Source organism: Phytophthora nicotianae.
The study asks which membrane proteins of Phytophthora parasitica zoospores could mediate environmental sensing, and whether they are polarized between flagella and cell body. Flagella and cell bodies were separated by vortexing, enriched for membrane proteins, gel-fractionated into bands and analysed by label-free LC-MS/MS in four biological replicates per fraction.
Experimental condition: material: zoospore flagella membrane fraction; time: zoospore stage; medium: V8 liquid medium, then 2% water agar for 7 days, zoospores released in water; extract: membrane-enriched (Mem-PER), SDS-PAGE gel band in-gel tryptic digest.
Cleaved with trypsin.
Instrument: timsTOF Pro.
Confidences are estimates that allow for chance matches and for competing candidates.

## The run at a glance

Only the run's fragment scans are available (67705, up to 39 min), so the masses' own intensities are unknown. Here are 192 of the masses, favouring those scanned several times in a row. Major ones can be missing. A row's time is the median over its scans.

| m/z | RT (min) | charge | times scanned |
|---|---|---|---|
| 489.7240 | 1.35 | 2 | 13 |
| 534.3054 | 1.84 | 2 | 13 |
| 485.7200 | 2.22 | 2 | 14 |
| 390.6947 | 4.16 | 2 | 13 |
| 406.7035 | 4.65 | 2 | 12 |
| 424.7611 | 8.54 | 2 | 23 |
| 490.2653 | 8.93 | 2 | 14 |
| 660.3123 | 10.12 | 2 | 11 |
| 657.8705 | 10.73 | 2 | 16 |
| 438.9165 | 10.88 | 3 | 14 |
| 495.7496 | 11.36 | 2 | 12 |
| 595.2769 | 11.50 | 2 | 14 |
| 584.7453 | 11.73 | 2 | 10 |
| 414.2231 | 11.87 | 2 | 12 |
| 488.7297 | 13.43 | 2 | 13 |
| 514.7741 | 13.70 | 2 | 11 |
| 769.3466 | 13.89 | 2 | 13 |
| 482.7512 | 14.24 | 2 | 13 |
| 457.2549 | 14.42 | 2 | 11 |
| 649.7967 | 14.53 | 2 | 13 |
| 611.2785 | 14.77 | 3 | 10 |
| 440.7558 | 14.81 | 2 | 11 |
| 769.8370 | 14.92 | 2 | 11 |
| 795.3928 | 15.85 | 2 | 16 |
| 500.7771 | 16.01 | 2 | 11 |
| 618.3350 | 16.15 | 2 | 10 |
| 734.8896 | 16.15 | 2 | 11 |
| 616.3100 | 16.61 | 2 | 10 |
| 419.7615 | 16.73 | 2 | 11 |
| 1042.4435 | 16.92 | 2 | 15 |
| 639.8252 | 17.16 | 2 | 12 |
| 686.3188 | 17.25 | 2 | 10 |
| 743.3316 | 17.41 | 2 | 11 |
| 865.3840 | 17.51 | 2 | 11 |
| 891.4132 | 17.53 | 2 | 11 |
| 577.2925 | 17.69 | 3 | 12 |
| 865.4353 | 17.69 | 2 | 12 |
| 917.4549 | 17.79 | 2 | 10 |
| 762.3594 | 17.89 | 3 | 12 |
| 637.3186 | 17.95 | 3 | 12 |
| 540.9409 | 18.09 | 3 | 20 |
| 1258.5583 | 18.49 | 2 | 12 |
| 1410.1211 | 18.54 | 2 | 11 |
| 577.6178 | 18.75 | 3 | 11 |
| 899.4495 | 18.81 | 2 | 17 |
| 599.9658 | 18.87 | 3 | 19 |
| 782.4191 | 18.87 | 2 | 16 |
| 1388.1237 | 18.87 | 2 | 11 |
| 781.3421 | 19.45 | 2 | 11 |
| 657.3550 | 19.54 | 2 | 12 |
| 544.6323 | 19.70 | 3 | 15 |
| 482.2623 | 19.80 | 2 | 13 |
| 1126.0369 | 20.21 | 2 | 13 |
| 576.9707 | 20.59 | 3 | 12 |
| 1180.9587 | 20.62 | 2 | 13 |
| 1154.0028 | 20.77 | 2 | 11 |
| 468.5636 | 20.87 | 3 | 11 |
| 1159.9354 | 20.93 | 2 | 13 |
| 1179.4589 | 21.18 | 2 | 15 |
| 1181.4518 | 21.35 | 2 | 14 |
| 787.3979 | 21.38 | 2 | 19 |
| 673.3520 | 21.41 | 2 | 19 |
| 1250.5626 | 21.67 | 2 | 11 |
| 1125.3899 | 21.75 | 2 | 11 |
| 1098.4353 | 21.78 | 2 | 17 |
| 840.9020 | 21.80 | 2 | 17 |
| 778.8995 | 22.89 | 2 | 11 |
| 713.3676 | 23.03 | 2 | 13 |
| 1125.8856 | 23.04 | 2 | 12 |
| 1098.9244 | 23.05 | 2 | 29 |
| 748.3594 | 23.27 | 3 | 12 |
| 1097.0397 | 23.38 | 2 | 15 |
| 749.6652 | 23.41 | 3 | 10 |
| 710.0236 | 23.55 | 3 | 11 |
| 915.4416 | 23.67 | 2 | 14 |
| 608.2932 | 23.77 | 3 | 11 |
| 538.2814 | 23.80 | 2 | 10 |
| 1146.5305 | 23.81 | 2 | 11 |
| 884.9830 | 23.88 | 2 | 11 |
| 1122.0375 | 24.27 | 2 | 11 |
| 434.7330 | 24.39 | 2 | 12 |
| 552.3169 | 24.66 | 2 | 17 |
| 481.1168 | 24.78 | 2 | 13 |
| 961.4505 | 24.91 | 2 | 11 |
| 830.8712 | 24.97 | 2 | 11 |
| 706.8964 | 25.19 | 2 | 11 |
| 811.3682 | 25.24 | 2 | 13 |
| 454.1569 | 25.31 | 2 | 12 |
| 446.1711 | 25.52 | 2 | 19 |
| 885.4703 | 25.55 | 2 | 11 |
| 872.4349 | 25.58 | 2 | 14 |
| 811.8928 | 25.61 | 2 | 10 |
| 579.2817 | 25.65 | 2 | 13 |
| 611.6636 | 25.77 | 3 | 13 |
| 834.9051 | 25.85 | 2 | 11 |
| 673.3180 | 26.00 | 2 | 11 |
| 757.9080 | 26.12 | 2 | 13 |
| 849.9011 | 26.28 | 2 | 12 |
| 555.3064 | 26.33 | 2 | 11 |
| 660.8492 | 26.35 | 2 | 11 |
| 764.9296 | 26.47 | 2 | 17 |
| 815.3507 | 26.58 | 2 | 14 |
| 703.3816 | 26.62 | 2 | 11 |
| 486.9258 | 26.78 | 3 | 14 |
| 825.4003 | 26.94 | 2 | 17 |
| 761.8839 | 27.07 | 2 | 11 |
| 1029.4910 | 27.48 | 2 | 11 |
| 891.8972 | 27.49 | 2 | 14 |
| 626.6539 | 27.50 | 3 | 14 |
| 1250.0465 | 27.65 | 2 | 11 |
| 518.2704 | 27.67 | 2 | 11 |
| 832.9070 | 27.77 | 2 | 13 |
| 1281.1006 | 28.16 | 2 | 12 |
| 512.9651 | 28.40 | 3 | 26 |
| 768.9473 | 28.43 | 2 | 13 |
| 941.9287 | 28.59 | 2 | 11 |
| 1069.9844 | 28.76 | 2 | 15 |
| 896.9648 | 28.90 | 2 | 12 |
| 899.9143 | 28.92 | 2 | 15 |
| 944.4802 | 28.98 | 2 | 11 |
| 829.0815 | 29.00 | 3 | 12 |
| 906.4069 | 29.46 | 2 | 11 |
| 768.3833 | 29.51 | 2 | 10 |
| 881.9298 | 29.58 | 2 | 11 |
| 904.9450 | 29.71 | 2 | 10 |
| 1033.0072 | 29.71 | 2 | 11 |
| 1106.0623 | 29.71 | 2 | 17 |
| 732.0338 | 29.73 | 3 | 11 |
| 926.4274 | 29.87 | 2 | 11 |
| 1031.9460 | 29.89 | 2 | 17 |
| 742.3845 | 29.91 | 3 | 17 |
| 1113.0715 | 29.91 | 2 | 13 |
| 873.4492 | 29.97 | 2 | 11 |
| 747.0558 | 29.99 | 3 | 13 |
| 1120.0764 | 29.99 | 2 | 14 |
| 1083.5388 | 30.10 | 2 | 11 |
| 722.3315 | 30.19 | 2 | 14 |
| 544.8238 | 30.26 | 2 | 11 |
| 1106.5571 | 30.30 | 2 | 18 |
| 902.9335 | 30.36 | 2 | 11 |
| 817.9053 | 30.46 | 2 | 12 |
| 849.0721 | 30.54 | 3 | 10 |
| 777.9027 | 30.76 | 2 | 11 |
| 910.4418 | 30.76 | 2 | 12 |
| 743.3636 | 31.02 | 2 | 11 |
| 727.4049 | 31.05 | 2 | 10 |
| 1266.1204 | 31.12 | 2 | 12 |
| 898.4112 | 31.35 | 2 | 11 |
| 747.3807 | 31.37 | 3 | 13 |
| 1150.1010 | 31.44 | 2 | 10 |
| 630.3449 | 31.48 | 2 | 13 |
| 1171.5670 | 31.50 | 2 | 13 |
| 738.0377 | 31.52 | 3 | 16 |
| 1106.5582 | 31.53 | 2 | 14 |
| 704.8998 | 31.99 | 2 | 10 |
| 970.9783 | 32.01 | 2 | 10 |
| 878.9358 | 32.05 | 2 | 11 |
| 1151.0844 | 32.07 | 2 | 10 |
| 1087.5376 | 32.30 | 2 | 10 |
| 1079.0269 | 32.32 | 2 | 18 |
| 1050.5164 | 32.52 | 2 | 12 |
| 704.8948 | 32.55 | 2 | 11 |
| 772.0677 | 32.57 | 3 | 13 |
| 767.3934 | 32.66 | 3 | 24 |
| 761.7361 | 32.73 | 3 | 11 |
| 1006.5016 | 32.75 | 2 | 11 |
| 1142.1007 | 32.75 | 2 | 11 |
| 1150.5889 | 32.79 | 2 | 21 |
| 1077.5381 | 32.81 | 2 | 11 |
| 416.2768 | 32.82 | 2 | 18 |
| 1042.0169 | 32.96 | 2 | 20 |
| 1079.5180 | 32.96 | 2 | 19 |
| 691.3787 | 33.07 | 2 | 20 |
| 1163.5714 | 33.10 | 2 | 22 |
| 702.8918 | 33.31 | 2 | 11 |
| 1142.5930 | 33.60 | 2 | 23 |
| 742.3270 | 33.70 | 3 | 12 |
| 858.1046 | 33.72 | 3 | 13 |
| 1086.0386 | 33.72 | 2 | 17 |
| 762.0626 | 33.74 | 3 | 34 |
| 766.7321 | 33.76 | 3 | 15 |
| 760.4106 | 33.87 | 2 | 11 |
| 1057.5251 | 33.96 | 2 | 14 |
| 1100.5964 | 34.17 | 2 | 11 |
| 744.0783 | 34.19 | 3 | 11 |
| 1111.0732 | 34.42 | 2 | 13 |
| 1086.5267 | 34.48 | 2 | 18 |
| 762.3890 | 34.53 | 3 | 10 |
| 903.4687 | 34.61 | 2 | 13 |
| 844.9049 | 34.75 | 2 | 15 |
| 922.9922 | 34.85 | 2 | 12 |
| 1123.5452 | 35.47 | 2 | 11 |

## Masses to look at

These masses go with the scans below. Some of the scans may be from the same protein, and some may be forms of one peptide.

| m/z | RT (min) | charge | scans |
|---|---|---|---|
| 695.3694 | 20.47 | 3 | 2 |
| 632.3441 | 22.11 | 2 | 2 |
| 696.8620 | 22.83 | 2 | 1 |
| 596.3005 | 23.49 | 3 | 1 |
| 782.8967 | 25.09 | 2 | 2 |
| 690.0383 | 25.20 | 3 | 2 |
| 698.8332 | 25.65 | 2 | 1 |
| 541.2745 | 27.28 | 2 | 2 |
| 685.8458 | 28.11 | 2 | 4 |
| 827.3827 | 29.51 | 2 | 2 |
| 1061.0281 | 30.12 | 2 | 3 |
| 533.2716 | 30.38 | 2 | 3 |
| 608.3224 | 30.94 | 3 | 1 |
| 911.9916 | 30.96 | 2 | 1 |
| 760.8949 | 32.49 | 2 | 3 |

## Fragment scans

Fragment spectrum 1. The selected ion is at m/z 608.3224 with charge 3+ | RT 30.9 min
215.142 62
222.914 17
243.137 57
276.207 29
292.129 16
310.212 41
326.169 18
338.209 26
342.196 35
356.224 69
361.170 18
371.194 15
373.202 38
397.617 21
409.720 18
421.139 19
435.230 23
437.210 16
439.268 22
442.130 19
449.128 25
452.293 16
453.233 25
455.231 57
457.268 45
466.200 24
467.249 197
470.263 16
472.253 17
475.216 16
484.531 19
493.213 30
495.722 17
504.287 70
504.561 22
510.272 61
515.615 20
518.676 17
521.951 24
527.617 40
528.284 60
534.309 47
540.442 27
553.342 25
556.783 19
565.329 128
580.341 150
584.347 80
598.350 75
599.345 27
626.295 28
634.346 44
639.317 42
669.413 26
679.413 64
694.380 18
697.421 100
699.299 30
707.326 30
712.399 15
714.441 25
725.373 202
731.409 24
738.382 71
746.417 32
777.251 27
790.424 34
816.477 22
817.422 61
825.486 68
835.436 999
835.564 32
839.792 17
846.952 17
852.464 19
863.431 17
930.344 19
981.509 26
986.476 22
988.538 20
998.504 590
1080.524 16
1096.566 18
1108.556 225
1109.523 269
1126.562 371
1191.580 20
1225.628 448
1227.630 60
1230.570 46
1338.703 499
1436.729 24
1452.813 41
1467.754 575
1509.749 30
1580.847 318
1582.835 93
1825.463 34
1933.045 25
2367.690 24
Annotated peaks: {"y4": 510.27, "y5": 639.32, "y6": 738.38, "y7": 835.44, "y8": 998.50, "y9": 1126.56, "y10": 1225.63, "y11": 1338.70, "y12": 1467.75, "y13": 1580.85, "y13+++": 527.62, "b2": 243.14, "b3": 356.22, "b5": 598.35, "b6": 697.42, "b7": 825.49, "b8": 988.54, "y7-H2O": 817.42, "y9-H2O": 1108.56, "y9-NH3": 1109.52, "y12-H2O++": 725.37, "b3-H2O": 338.21, "b4-H2O": 467.25, "b5-H2O": 580.34, "b6-H2O": 679.41, "a2": 215.14, "int. ELVQ": 470.26, "int. LVQY": 504.29}
Hits:
1. ELLELVQYPVEHPEK	99%
From: Cell division control protein 48 (AM587_10011467, W2I822)

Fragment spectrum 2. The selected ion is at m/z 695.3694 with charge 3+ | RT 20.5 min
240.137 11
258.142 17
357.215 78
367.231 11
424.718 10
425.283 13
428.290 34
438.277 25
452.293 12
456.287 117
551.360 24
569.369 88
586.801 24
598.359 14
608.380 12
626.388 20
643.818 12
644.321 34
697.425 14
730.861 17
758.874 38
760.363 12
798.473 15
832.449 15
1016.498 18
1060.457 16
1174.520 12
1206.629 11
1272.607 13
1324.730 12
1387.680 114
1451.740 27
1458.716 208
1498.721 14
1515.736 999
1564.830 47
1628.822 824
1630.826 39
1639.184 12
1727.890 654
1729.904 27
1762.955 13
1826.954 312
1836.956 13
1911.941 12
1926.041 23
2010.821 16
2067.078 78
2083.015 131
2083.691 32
Annotated peaks: {"y9": 1016.50, "y10++": 586.80, "y11++": 643.82, "y12": 1387.68, "y13": 1458.72, "y14": 1515.74, "y16": 1727.89, "y17": 1826.95, "y18": 1926.04, "b3": 258.14, "b4": 357.22, "b5": 456.29, "b6": 569.37, "b7": 626.39, "b8": 697.43, "b9": 798.47, "b16": 1628.82, "y14-CH4SO": 1451.74, "y14-NH3": 1498.72, "y15-CH4SO": 1564.83, "y17-CH4SO": 1762.96, "b3-H2O": 240.14, "b5-H2O": 438.28, "b6-H2O": 551.36, "b7-H2O": 608.38, "a5": 428.29}
Hits:
1. ASVVVIGATNRPNSM[Oxidation]DPALR	99%
From: Cell division control protein 48 (AM587_10011467, W2I822)

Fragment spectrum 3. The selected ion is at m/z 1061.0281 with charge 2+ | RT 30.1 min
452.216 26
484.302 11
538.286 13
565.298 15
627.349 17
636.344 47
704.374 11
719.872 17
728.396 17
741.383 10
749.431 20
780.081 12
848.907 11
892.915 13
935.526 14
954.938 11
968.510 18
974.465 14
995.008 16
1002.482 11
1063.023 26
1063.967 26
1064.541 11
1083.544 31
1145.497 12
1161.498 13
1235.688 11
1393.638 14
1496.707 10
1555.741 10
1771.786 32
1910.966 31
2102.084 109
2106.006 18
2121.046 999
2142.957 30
Annotated peaks: {"y4": 452.22, "y5": 565.30, "y6": 636.34, "y7": 749.43, "y9": 935.53, "y13": 1393.64, "y18++": 954.94, "b7": 728.40, "b5-H2O": 538.29, "precursor": 2121.05}
Hits:
1. LVVDEATNDDNSVIALSM[Oxidation]AK	90%
From: Cell division control protein 48 (AM587_10011467, W2I822)

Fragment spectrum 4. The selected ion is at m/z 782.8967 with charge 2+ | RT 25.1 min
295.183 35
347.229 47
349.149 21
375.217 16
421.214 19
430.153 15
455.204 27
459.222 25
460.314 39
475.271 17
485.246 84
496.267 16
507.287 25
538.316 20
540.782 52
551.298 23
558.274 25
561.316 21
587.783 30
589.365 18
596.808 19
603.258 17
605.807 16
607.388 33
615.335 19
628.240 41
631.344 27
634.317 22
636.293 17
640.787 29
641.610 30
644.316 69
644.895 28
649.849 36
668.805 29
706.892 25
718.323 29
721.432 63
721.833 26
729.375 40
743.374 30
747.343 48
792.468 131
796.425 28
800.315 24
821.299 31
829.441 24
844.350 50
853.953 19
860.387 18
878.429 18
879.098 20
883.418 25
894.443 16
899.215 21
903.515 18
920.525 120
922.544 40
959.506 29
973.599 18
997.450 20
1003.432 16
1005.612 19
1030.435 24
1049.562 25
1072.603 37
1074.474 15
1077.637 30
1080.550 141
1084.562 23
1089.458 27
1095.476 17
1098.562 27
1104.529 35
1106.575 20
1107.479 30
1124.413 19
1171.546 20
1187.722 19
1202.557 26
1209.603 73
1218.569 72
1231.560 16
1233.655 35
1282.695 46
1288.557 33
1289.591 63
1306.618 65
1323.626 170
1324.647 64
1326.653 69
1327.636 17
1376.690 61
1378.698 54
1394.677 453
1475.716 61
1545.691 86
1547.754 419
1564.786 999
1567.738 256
Annotated peaks: {"y3": 347.23, "y4": 460.31, "y5": 607.39, "y6": 721.43, "y7": 792.47, "y8": 920.53, "y9": 1080.55, "y9++": 540.78, "y10": 1209.60, "y11": 1323.63, "y12": 1394.68, "b5": 485.25, "b8": 844.35, "b11": 1218.57, "y5-H2O": 589.37, "y8-NH3": 903.52, "y11-NH3": 1306.62, "y12-H2O": 1376.69, "y13-H2O": 1475.72, "b6-NH3": 628.24, "b12-NH3": 1288.56, "precursor": 1564.79}
Hits:
1. AVANEC[Carbamidomethyl]QANFISIK	99%
From: Cell division control protein 48 (AM587_10011467, W2I822)

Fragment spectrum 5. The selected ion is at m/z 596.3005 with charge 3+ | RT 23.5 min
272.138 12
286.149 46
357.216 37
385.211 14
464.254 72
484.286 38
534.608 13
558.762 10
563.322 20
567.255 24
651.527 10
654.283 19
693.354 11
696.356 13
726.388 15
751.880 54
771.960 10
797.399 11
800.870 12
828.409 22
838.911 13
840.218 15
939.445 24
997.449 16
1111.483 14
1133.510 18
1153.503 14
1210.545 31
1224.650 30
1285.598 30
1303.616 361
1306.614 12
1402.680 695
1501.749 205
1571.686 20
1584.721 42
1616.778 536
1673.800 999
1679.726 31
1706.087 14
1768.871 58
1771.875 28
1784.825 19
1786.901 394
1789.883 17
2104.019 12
Annotated peaks: {"y4": 464.25, "y5": 563.32, "y10": 1133.51, "y10++": 567.26, "y12": 1303.62, "y13": 1402.68, "y14": 1501.75, "y15": 1616.78, "y16": 1673.80, "b4": 385.21, "b5": 484.29, "y12-H2O": 1285.60, "y16-H2O++": 828.41, "a4": 357.22}
Hits:
1. LGDVVGIHTC[Carbamidomethyl]GDVPYGK	99%
From: Cell division control protein 48 (AM587_10011467, W2I822)

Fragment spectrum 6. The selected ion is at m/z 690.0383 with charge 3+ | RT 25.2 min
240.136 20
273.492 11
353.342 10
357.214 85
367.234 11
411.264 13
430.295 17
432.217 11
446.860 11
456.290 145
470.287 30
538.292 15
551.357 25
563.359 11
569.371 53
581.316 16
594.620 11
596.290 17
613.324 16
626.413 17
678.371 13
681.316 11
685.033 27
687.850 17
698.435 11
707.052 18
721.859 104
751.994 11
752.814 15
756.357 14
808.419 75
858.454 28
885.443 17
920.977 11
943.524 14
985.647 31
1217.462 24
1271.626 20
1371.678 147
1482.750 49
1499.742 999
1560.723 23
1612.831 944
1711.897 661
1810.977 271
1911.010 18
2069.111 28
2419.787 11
Against scan 2, this peptide measures about 15.99 Da lighter. The peaks in common include that scan's b4, b5 and b6. Shifted by that mass: scan 2's b16 to 1612.83, y12 to 1371.68, y14 to 1499.74, y16 to 1711.90, y17 to 1810.98.
Annotated peaks: {"y12": 1371.68, "y13++": 721.86, "y14": 1499.74, "y16": 1711.90, "y17": 1810.98, "b4": 357.21, "b5": 456.29, "b6": 569.37, "b16": 1612.83, "b3-H2O": 240.14, "b6-H2O": 551.36}
Hits:
1. ASVVVIGATNRPNSMDPALR	90%
From: Cell division control protein 48 (AM587_10011467, W2I822)

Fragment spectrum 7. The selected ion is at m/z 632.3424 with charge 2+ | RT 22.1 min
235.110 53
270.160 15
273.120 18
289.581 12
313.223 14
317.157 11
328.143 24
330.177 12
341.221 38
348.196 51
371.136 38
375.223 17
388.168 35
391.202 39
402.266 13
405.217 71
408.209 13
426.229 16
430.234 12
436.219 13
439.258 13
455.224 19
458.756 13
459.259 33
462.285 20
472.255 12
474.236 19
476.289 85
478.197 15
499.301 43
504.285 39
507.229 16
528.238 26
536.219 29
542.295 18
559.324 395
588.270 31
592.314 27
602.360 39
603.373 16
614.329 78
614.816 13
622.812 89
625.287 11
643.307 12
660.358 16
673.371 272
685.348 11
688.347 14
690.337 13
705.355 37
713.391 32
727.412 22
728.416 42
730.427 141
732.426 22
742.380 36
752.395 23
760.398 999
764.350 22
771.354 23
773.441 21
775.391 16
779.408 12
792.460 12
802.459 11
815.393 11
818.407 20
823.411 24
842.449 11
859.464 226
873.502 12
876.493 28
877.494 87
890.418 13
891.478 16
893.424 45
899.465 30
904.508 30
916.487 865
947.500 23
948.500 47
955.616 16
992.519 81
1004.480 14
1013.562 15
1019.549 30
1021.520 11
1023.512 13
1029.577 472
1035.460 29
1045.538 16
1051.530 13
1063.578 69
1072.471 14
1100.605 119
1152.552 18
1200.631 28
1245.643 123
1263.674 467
Annotated peaks: {"y5": 559.32, "y6": 673.37, "y7": 760.40, "y8": 859.46, "y8++": 430.23, "y9": 916.49, "y9++": 458.76, "y10": 1029.58, "y11": 1100.61, "b2": 235.11, "b3": 348.20, "b4": 405.22, "b5": 504.29, "b7": 705.36, "y5-NH3": 542.30, "y7-H2O": 742.38, "y8-NH3": 842.45, "y9-NH3": 899.47, "b3-H2O": 330.18, "b7-NH3": 688.35, "a5": 476.29, "precursor": 1263.67, "int. ALGV": 341.22}
Hits:
1. YALGVSNPSSLR	99%
From: Cell division control protein 48 (AM587_10011467, W2I822)
Probably co-isolated: NSADFGASQVLR, 2+, precursor 632.82. Ions: b3 273.12, y7 730.43, y8 877.49, y9 992.52

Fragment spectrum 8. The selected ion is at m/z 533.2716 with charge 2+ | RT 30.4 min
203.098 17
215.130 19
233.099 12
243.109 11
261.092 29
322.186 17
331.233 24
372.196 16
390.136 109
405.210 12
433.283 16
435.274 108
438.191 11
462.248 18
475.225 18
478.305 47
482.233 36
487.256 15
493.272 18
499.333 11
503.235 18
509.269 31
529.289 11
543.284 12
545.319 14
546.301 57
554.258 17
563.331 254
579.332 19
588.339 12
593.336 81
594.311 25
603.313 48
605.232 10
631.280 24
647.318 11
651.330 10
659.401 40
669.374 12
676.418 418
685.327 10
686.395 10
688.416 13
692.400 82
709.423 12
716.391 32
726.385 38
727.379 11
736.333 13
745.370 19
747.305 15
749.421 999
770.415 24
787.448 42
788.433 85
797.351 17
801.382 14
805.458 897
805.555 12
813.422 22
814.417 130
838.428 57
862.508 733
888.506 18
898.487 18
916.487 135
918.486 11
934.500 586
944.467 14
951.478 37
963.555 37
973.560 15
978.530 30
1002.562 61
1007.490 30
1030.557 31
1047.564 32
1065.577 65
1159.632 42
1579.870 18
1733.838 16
Annotated peaks: {"y2": 322.19, "y3": 435.27, "y4": 563.33, "y5": 676.42, "y6": 805.46, "y7": 934.50, "b2": 261.09, "b3": 390.14, "b5": 631.28, "y4-H2O": 545.32, "y4-NH3": 546.30, "y6-H2O": 787.45, "y6-NH3": 788.43, "y7-H2O": 916.49, "a2": 233.10}
Hits:
1. MEELQLFR	99%
From: Cell division control protein 48 (AM587_10011467, W2I822)

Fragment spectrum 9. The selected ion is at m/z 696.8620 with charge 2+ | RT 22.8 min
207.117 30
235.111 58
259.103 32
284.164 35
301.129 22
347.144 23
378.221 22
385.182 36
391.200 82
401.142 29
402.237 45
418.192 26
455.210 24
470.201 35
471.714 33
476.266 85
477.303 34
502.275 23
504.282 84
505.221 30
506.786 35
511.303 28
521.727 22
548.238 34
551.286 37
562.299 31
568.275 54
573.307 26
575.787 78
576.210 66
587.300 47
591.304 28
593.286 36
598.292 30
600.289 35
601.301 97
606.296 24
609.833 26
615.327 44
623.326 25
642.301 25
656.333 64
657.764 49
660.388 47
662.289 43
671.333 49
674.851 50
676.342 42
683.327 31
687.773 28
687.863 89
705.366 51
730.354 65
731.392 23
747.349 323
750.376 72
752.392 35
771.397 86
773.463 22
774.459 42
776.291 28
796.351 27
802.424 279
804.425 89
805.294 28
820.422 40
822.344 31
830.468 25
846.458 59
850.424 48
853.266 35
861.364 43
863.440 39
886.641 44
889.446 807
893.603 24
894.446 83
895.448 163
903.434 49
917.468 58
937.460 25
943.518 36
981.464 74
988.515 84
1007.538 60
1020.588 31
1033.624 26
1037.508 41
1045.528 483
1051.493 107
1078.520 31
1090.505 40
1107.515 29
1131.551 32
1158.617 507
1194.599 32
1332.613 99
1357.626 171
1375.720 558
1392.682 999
Compared with scan 7, the neutral mass is about 129.04 Da heavier. Recurring here: that scan's b2, b5 and b7. Moved by the same mass: scan 7's y8 to 988.52 (y9 here), y9 to 1045.53 (y10 here), y10 to 1158.62 (y11 here).
Annotated peaks: {"y9": 988.52, "y10": 1045.53, "y11": 1158.62, "y12++": 615.33, "b2": 235.11, "b5": 504.28, "b6": 591.30, "b7": 705.37, "b8": 802.42, "b9": 889.45, "b12++": 623.33, "y6-NH3": 671.33, "b6-H2O": 573.31, "precursor-H2O++": 687.86}
Hits:
1. YALGVSNPSSLRE	99%
From: Cell division control protein 48 (AM587_10011467, W2I822)

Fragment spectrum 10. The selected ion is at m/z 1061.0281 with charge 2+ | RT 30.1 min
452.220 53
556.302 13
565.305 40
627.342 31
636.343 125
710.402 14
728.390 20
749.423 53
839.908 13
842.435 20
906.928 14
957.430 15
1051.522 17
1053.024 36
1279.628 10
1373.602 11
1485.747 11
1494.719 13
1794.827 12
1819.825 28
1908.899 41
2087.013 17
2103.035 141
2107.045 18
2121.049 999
The same precursor as scan 3 and at about the same time. Recurring here: scan 3's b7, y4, y5, y6 and y7.
Annotated peaks: {"y4": 452.22, "y5": 565.31, "y6": 636.34, "y7": 749.42, "y12": 1279.63, "y14": 1494.72, "y18": 1908.90, "b5": 556.30, "b6": 627.34, "b7": 728.39, "b8": 842.44, "precursor": 2121.05}
Hits:
1. LVVDEATNDDNSVIALSM[Oxidation]AK	90%
From: Cell division control protein 48 (AM587_10011467, W2I822)

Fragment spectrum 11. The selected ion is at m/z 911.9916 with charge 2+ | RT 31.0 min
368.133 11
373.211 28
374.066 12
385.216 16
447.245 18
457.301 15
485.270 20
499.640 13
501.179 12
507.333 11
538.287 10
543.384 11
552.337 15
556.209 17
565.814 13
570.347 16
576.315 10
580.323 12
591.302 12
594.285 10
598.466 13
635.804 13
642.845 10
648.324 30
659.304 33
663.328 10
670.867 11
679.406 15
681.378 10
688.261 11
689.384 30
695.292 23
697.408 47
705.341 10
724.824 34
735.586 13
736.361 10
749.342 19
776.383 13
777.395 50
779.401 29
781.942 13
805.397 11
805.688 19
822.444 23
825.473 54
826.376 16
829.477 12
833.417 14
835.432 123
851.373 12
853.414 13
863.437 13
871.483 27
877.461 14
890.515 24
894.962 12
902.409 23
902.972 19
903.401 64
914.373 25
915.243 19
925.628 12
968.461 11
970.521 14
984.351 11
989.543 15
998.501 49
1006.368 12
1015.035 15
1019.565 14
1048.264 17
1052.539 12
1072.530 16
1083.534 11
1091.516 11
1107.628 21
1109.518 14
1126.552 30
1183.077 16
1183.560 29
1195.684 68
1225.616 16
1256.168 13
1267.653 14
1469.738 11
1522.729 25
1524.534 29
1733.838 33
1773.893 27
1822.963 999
The same neutral mass as scan 1, at another charge and at about the same time. The peaks in common include that scan's b6, b7, y7, y8, y9 and y10.
Annotated peaks: {"y3": 373.21, "y7": 835.43, "y8": 998.50, "y9": 1126.55, "y10": 1225.62, "b4": 485.27, "b6": 697.41, "b7": 825.47, "y9-NH3": 1109.52, "b5-H2O": 580.32, "b6-H2O": 679.41, "b8-H2O": 970.52, "precursor-H2O++": 902.97, "precursor": 1822.96}
Hits:
1. ELLELVQYPVEHPEK	90%
From: Cell division control protein 48 (AM587_10011467, W2I822)

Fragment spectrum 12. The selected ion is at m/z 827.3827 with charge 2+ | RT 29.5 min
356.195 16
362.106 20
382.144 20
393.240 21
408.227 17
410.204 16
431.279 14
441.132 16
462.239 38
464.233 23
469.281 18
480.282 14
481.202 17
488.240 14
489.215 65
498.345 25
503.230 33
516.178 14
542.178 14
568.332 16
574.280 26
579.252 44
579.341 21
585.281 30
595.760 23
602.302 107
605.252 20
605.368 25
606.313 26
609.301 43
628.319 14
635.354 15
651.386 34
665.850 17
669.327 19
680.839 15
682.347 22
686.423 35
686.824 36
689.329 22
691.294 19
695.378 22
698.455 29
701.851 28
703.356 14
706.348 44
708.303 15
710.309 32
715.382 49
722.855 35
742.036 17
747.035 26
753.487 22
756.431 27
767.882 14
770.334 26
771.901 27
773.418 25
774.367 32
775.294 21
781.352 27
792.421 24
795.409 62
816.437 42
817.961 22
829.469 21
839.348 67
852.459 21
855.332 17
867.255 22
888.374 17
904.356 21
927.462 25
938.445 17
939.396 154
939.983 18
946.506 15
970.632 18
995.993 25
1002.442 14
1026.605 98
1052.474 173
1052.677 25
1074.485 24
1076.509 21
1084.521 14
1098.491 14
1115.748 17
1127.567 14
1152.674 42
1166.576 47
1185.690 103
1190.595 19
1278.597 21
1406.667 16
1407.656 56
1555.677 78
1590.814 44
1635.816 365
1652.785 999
Annotated peaks: {"y9": 939.40, "y10": 1052.47, "y13": 1407.66, "b4": 489.22, "b5": 602.30, "b6": 715.38, "b7": 816.44, "b9": 1076.51, "y7-H2O": 691.29, "y11-H2O++": 574.28, "b5-NH3": 585.28, "b6-CH4SO": 651.39, "b8-H2O": 927.46}
Hits:
1. VM[Oxidation]NQLLTEMDGMGAK	90%
From: Cell division control protein 48 (AM587_10011467, W2I822)

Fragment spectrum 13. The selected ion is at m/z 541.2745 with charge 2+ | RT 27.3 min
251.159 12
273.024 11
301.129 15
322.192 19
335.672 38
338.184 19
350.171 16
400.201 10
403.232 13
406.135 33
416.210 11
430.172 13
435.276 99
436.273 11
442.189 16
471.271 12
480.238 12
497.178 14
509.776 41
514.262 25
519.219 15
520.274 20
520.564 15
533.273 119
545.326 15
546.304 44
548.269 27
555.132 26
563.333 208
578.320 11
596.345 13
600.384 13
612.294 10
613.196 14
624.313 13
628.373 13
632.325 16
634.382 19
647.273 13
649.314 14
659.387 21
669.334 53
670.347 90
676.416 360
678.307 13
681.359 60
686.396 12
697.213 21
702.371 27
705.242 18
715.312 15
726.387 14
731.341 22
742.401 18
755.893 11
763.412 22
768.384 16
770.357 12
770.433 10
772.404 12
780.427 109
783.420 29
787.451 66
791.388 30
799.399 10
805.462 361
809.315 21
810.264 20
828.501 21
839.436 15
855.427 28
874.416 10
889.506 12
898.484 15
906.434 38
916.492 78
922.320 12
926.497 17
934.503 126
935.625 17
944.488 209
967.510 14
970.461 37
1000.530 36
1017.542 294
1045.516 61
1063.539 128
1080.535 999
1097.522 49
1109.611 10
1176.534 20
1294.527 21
Relative to scan 8, the neutral mass is about 16.01 Da heavier. The peaks in common include that scan's y2, y3, y4, y5, y6 and y7. Moved by the same mass: that scan's b3 to 406.14, b5 to 647.27.
Annotated peaks: {"y2": 322.19, "y3": 435.28, "y4": 563.33, "y5": 676.42, "y6": 805.46, "y6++": 403.23, "y7": 934.50, "b3": 406.14, "b4": 519.22, "b5": 647.27, "y4-H2O": 545.33, "y4-NH3": 546.30, "y5-NH3": 659.39, "y6-H2O": 787.45, "y7-H2O": 916.49}
Hits:
1. M[Oxidation]EELQLFR	99%
From: Cell division control protein 48 (AM587_10011467, W2I822)

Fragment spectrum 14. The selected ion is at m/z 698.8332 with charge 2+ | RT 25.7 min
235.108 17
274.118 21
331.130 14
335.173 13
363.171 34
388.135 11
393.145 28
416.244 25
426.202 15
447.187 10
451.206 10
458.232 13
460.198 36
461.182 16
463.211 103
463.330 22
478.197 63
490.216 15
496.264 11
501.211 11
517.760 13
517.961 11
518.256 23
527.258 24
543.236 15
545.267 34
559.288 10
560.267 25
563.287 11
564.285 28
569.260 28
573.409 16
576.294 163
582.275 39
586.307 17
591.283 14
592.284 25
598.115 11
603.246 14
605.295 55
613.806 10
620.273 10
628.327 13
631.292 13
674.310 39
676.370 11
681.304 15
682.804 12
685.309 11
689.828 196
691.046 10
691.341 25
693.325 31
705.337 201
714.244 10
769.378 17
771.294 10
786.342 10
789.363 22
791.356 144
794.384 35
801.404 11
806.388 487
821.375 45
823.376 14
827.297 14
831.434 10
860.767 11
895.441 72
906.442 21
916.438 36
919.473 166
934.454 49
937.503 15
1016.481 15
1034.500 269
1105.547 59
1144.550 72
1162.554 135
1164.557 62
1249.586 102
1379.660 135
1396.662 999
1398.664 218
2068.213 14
Annotated peaks: {"y3": 463.21, "y4": 576.29, "y5": 705.34, "y6": 806.39, "y7": 919.47, "y8": 1034.50, "y8++": 517.76, "y9": 1105.55, "y10": 1162.55, "y11": 1249.59, "b2": 235.11, "b4": 363.17, "b5": 478.20, "b6": 591.28, "b8": 821.38, "b9": 934.45, "y6-NH3": 789.36, "y8-H2O": 1016.48, "y10-H2O": 1144.55, "b3-H2O": 274.12, "b7-H2O": 674.31, "b9-H2O": 916.44, "a4": 335.17, "a6": 563.29, "precursor-H2O++": 689.83, "precursor": 1396.66}
Hits:
1. FSGADLTEIC[Carbamidomethyl]QR	99%
From: Cell division control protein 48 (AM587_10011467, W2I822)

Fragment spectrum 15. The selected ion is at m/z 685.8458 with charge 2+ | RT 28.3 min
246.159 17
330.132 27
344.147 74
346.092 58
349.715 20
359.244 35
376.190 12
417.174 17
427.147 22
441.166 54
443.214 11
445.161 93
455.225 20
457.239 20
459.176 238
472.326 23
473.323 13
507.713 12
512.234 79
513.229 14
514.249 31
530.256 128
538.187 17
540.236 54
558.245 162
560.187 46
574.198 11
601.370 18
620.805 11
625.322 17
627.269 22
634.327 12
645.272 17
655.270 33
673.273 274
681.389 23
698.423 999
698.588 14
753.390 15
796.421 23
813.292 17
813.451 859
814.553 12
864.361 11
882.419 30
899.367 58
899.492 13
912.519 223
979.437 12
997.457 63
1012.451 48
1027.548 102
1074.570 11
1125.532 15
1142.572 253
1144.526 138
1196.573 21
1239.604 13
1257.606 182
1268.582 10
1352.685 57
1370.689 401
Annotated peaks: {"y2": 246.16, "y3": 359.24, "y4": 472.33, "y5": 601.37, "y6": 698.42, "y6++": 349.72, "y7": 813.45, "y8": 912.52, "y9": 1027.55, "y10": 1142.57, "y11": 1257.61, "b3": 344.15, "b4": 459.18, "b5": 558.25, "b6": 673.27, "b8": 899.37, "b9": 1012.45, "b10": 1125.53, "b11": 1196.57, "y7-NH3": 796.42, "b4-H2O": 441.17, "b5-H2O": 540.24, "a6": 645.27, "precursor": 1370.69, "int. DDV": 330.13, "int. DDD": 346.09, "int. DDDV": 445.16}
Hits:
1. LDDDVDPELIAR	99%
From: Cell division control protein 48 (AM587_10011467, W2I822)
Probably co-isolated: DLFDEQSVEYK, 2+, precursor 686.82. Ions: b3 376.19, y5 625.32, y7 882.42, y8 997.46, y9 1144.53

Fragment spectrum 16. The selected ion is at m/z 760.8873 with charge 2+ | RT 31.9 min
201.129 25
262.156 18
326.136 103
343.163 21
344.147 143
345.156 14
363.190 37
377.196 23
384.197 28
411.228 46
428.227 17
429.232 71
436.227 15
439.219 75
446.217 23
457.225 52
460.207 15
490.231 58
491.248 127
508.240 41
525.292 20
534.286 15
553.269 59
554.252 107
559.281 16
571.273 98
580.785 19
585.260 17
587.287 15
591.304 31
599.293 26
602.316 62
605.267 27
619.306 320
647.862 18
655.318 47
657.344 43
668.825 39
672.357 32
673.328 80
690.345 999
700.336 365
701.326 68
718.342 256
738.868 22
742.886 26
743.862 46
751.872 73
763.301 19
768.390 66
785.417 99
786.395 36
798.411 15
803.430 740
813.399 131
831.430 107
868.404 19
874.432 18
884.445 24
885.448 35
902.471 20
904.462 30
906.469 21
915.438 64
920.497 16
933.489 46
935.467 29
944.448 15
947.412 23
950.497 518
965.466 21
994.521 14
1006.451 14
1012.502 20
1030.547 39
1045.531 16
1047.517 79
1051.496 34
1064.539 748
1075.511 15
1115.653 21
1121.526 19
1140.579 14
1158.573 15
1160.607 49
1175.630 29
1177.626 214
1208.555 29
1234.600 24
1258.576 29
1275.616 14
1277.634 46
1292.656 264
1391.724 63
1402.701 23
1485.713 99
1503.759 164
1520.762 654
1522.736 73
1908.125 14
Annotated peaks: {"y3": 363.19, "y4": 491.25, "y5": 619.31, "y6": 690.35, "y7": 803.43, "y8": 950.50, "y9": 1064.54, "y10": 1177.63, "y11": 1292.66, "y12": 1391.72, "b3": 344.15, "b4": 457.23, "b5": 571.27, "b6": 718.34, "b7": 831.43, "b8": 902.47, "b10": 1158.57, "y7-H2O": 785.42, "y7-NH3": 786.40, "y9-NH3": 1047.52, "y10-NH3": 1160.61, "y11-NH3": 1275.62, "b3-H2O": 326.14, "b4-H2O": 439.22, "b5-H2O": 553.27, "b5-NH3": 554.25, "b6-H2O": 700.34, "b6-NH3": 701.33, "b8-H2O": 884.45, "b8-NH3": 885.45, "b9-H2O": 1012.50, "b10-H2O": 1140.58, "precursor-H2O++": 751.87, "precursor": 1520.76, "int. DLN": 343.16, "int. DLNF": 490.23}
Hits:
1. EVDLNFLAQQTDK	99%
From: Cell division control protein 48 (AM587_10011467, W2I822)

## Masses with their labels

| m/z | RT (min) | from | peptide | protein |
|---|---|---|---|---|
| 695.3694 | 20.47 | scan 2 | ASVVVIGATNRPNSM[Oxidation]DPALR | Cell division control protein 48 (W2I822) |
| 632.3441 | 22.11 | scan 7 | YALGVSNPSSLR | Cell division control protein 48 (W2I822) |
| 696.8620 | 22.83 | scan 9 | YALGVSNPSSLRE | Cell division control protein 48 (W2I822) |
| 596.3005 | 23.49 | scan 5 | LGDVVGIHTC[Carbamidomethyl]GDVPYGK | Cell division control protein 48 (W2I822) |
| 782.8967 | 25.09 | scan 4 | AVANEC[Carbamidomethyl]QANFISIK | Cell division control protein 48 (W2I822) |
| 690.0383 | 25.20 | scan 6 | ASVVVIGATNRPNSMDPALR | Cell division control protein 48 (W2I822) |
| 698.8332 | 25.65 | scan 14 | FSGADLTEIC[Carbamidomethyl]QR | Cell division control protein 48 (W2I822) |
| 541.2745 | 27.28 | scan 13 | M[Oxidation]EELQLFR | Cell division control protein 48 (W2I822) |
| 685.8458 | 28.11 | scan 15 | LDDDVDPELIAR | Cell division control protein 48 (W2I822) |
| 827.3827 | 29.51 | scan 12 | VM[Oxidation]NQLLTEMDGMGAK | Cell division control protein 48 (W2I822) |
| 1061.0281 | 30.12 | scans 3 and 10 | LVVDEATNDDNSVIALSM[Oxidation]AK | Cell division control protein 48 (W2I822) |
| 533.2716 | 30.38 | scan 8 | MEELQLFR | Cell division control protein 48 (W2I822) |
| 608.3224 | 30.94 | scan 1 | ELLELVQYPVEHPEK | Cell division control protein 48 (W2I822) |
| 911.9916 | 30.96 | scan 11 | ELLELVQYPVEHPEK | Cell division control protein 48 (W2I822) |
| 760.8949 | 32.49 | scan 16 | EVDLNFLAQQTDK | Cell division control protein 48 (W2I822) |

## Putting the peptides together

- Scans 1, 2, 3, 4, 5, 6, 7, 8, 9, 10, 11, 12, 13, 14, 15 and 16: 12 peptides of Cell division control protein 48 (AM587_10011467, W2I822). These scans cover residues 22-49, 92-108, 334-353, 385-396, 449-461, 483-497, 525-538, 595-609 and 664-688 of its 804 residues.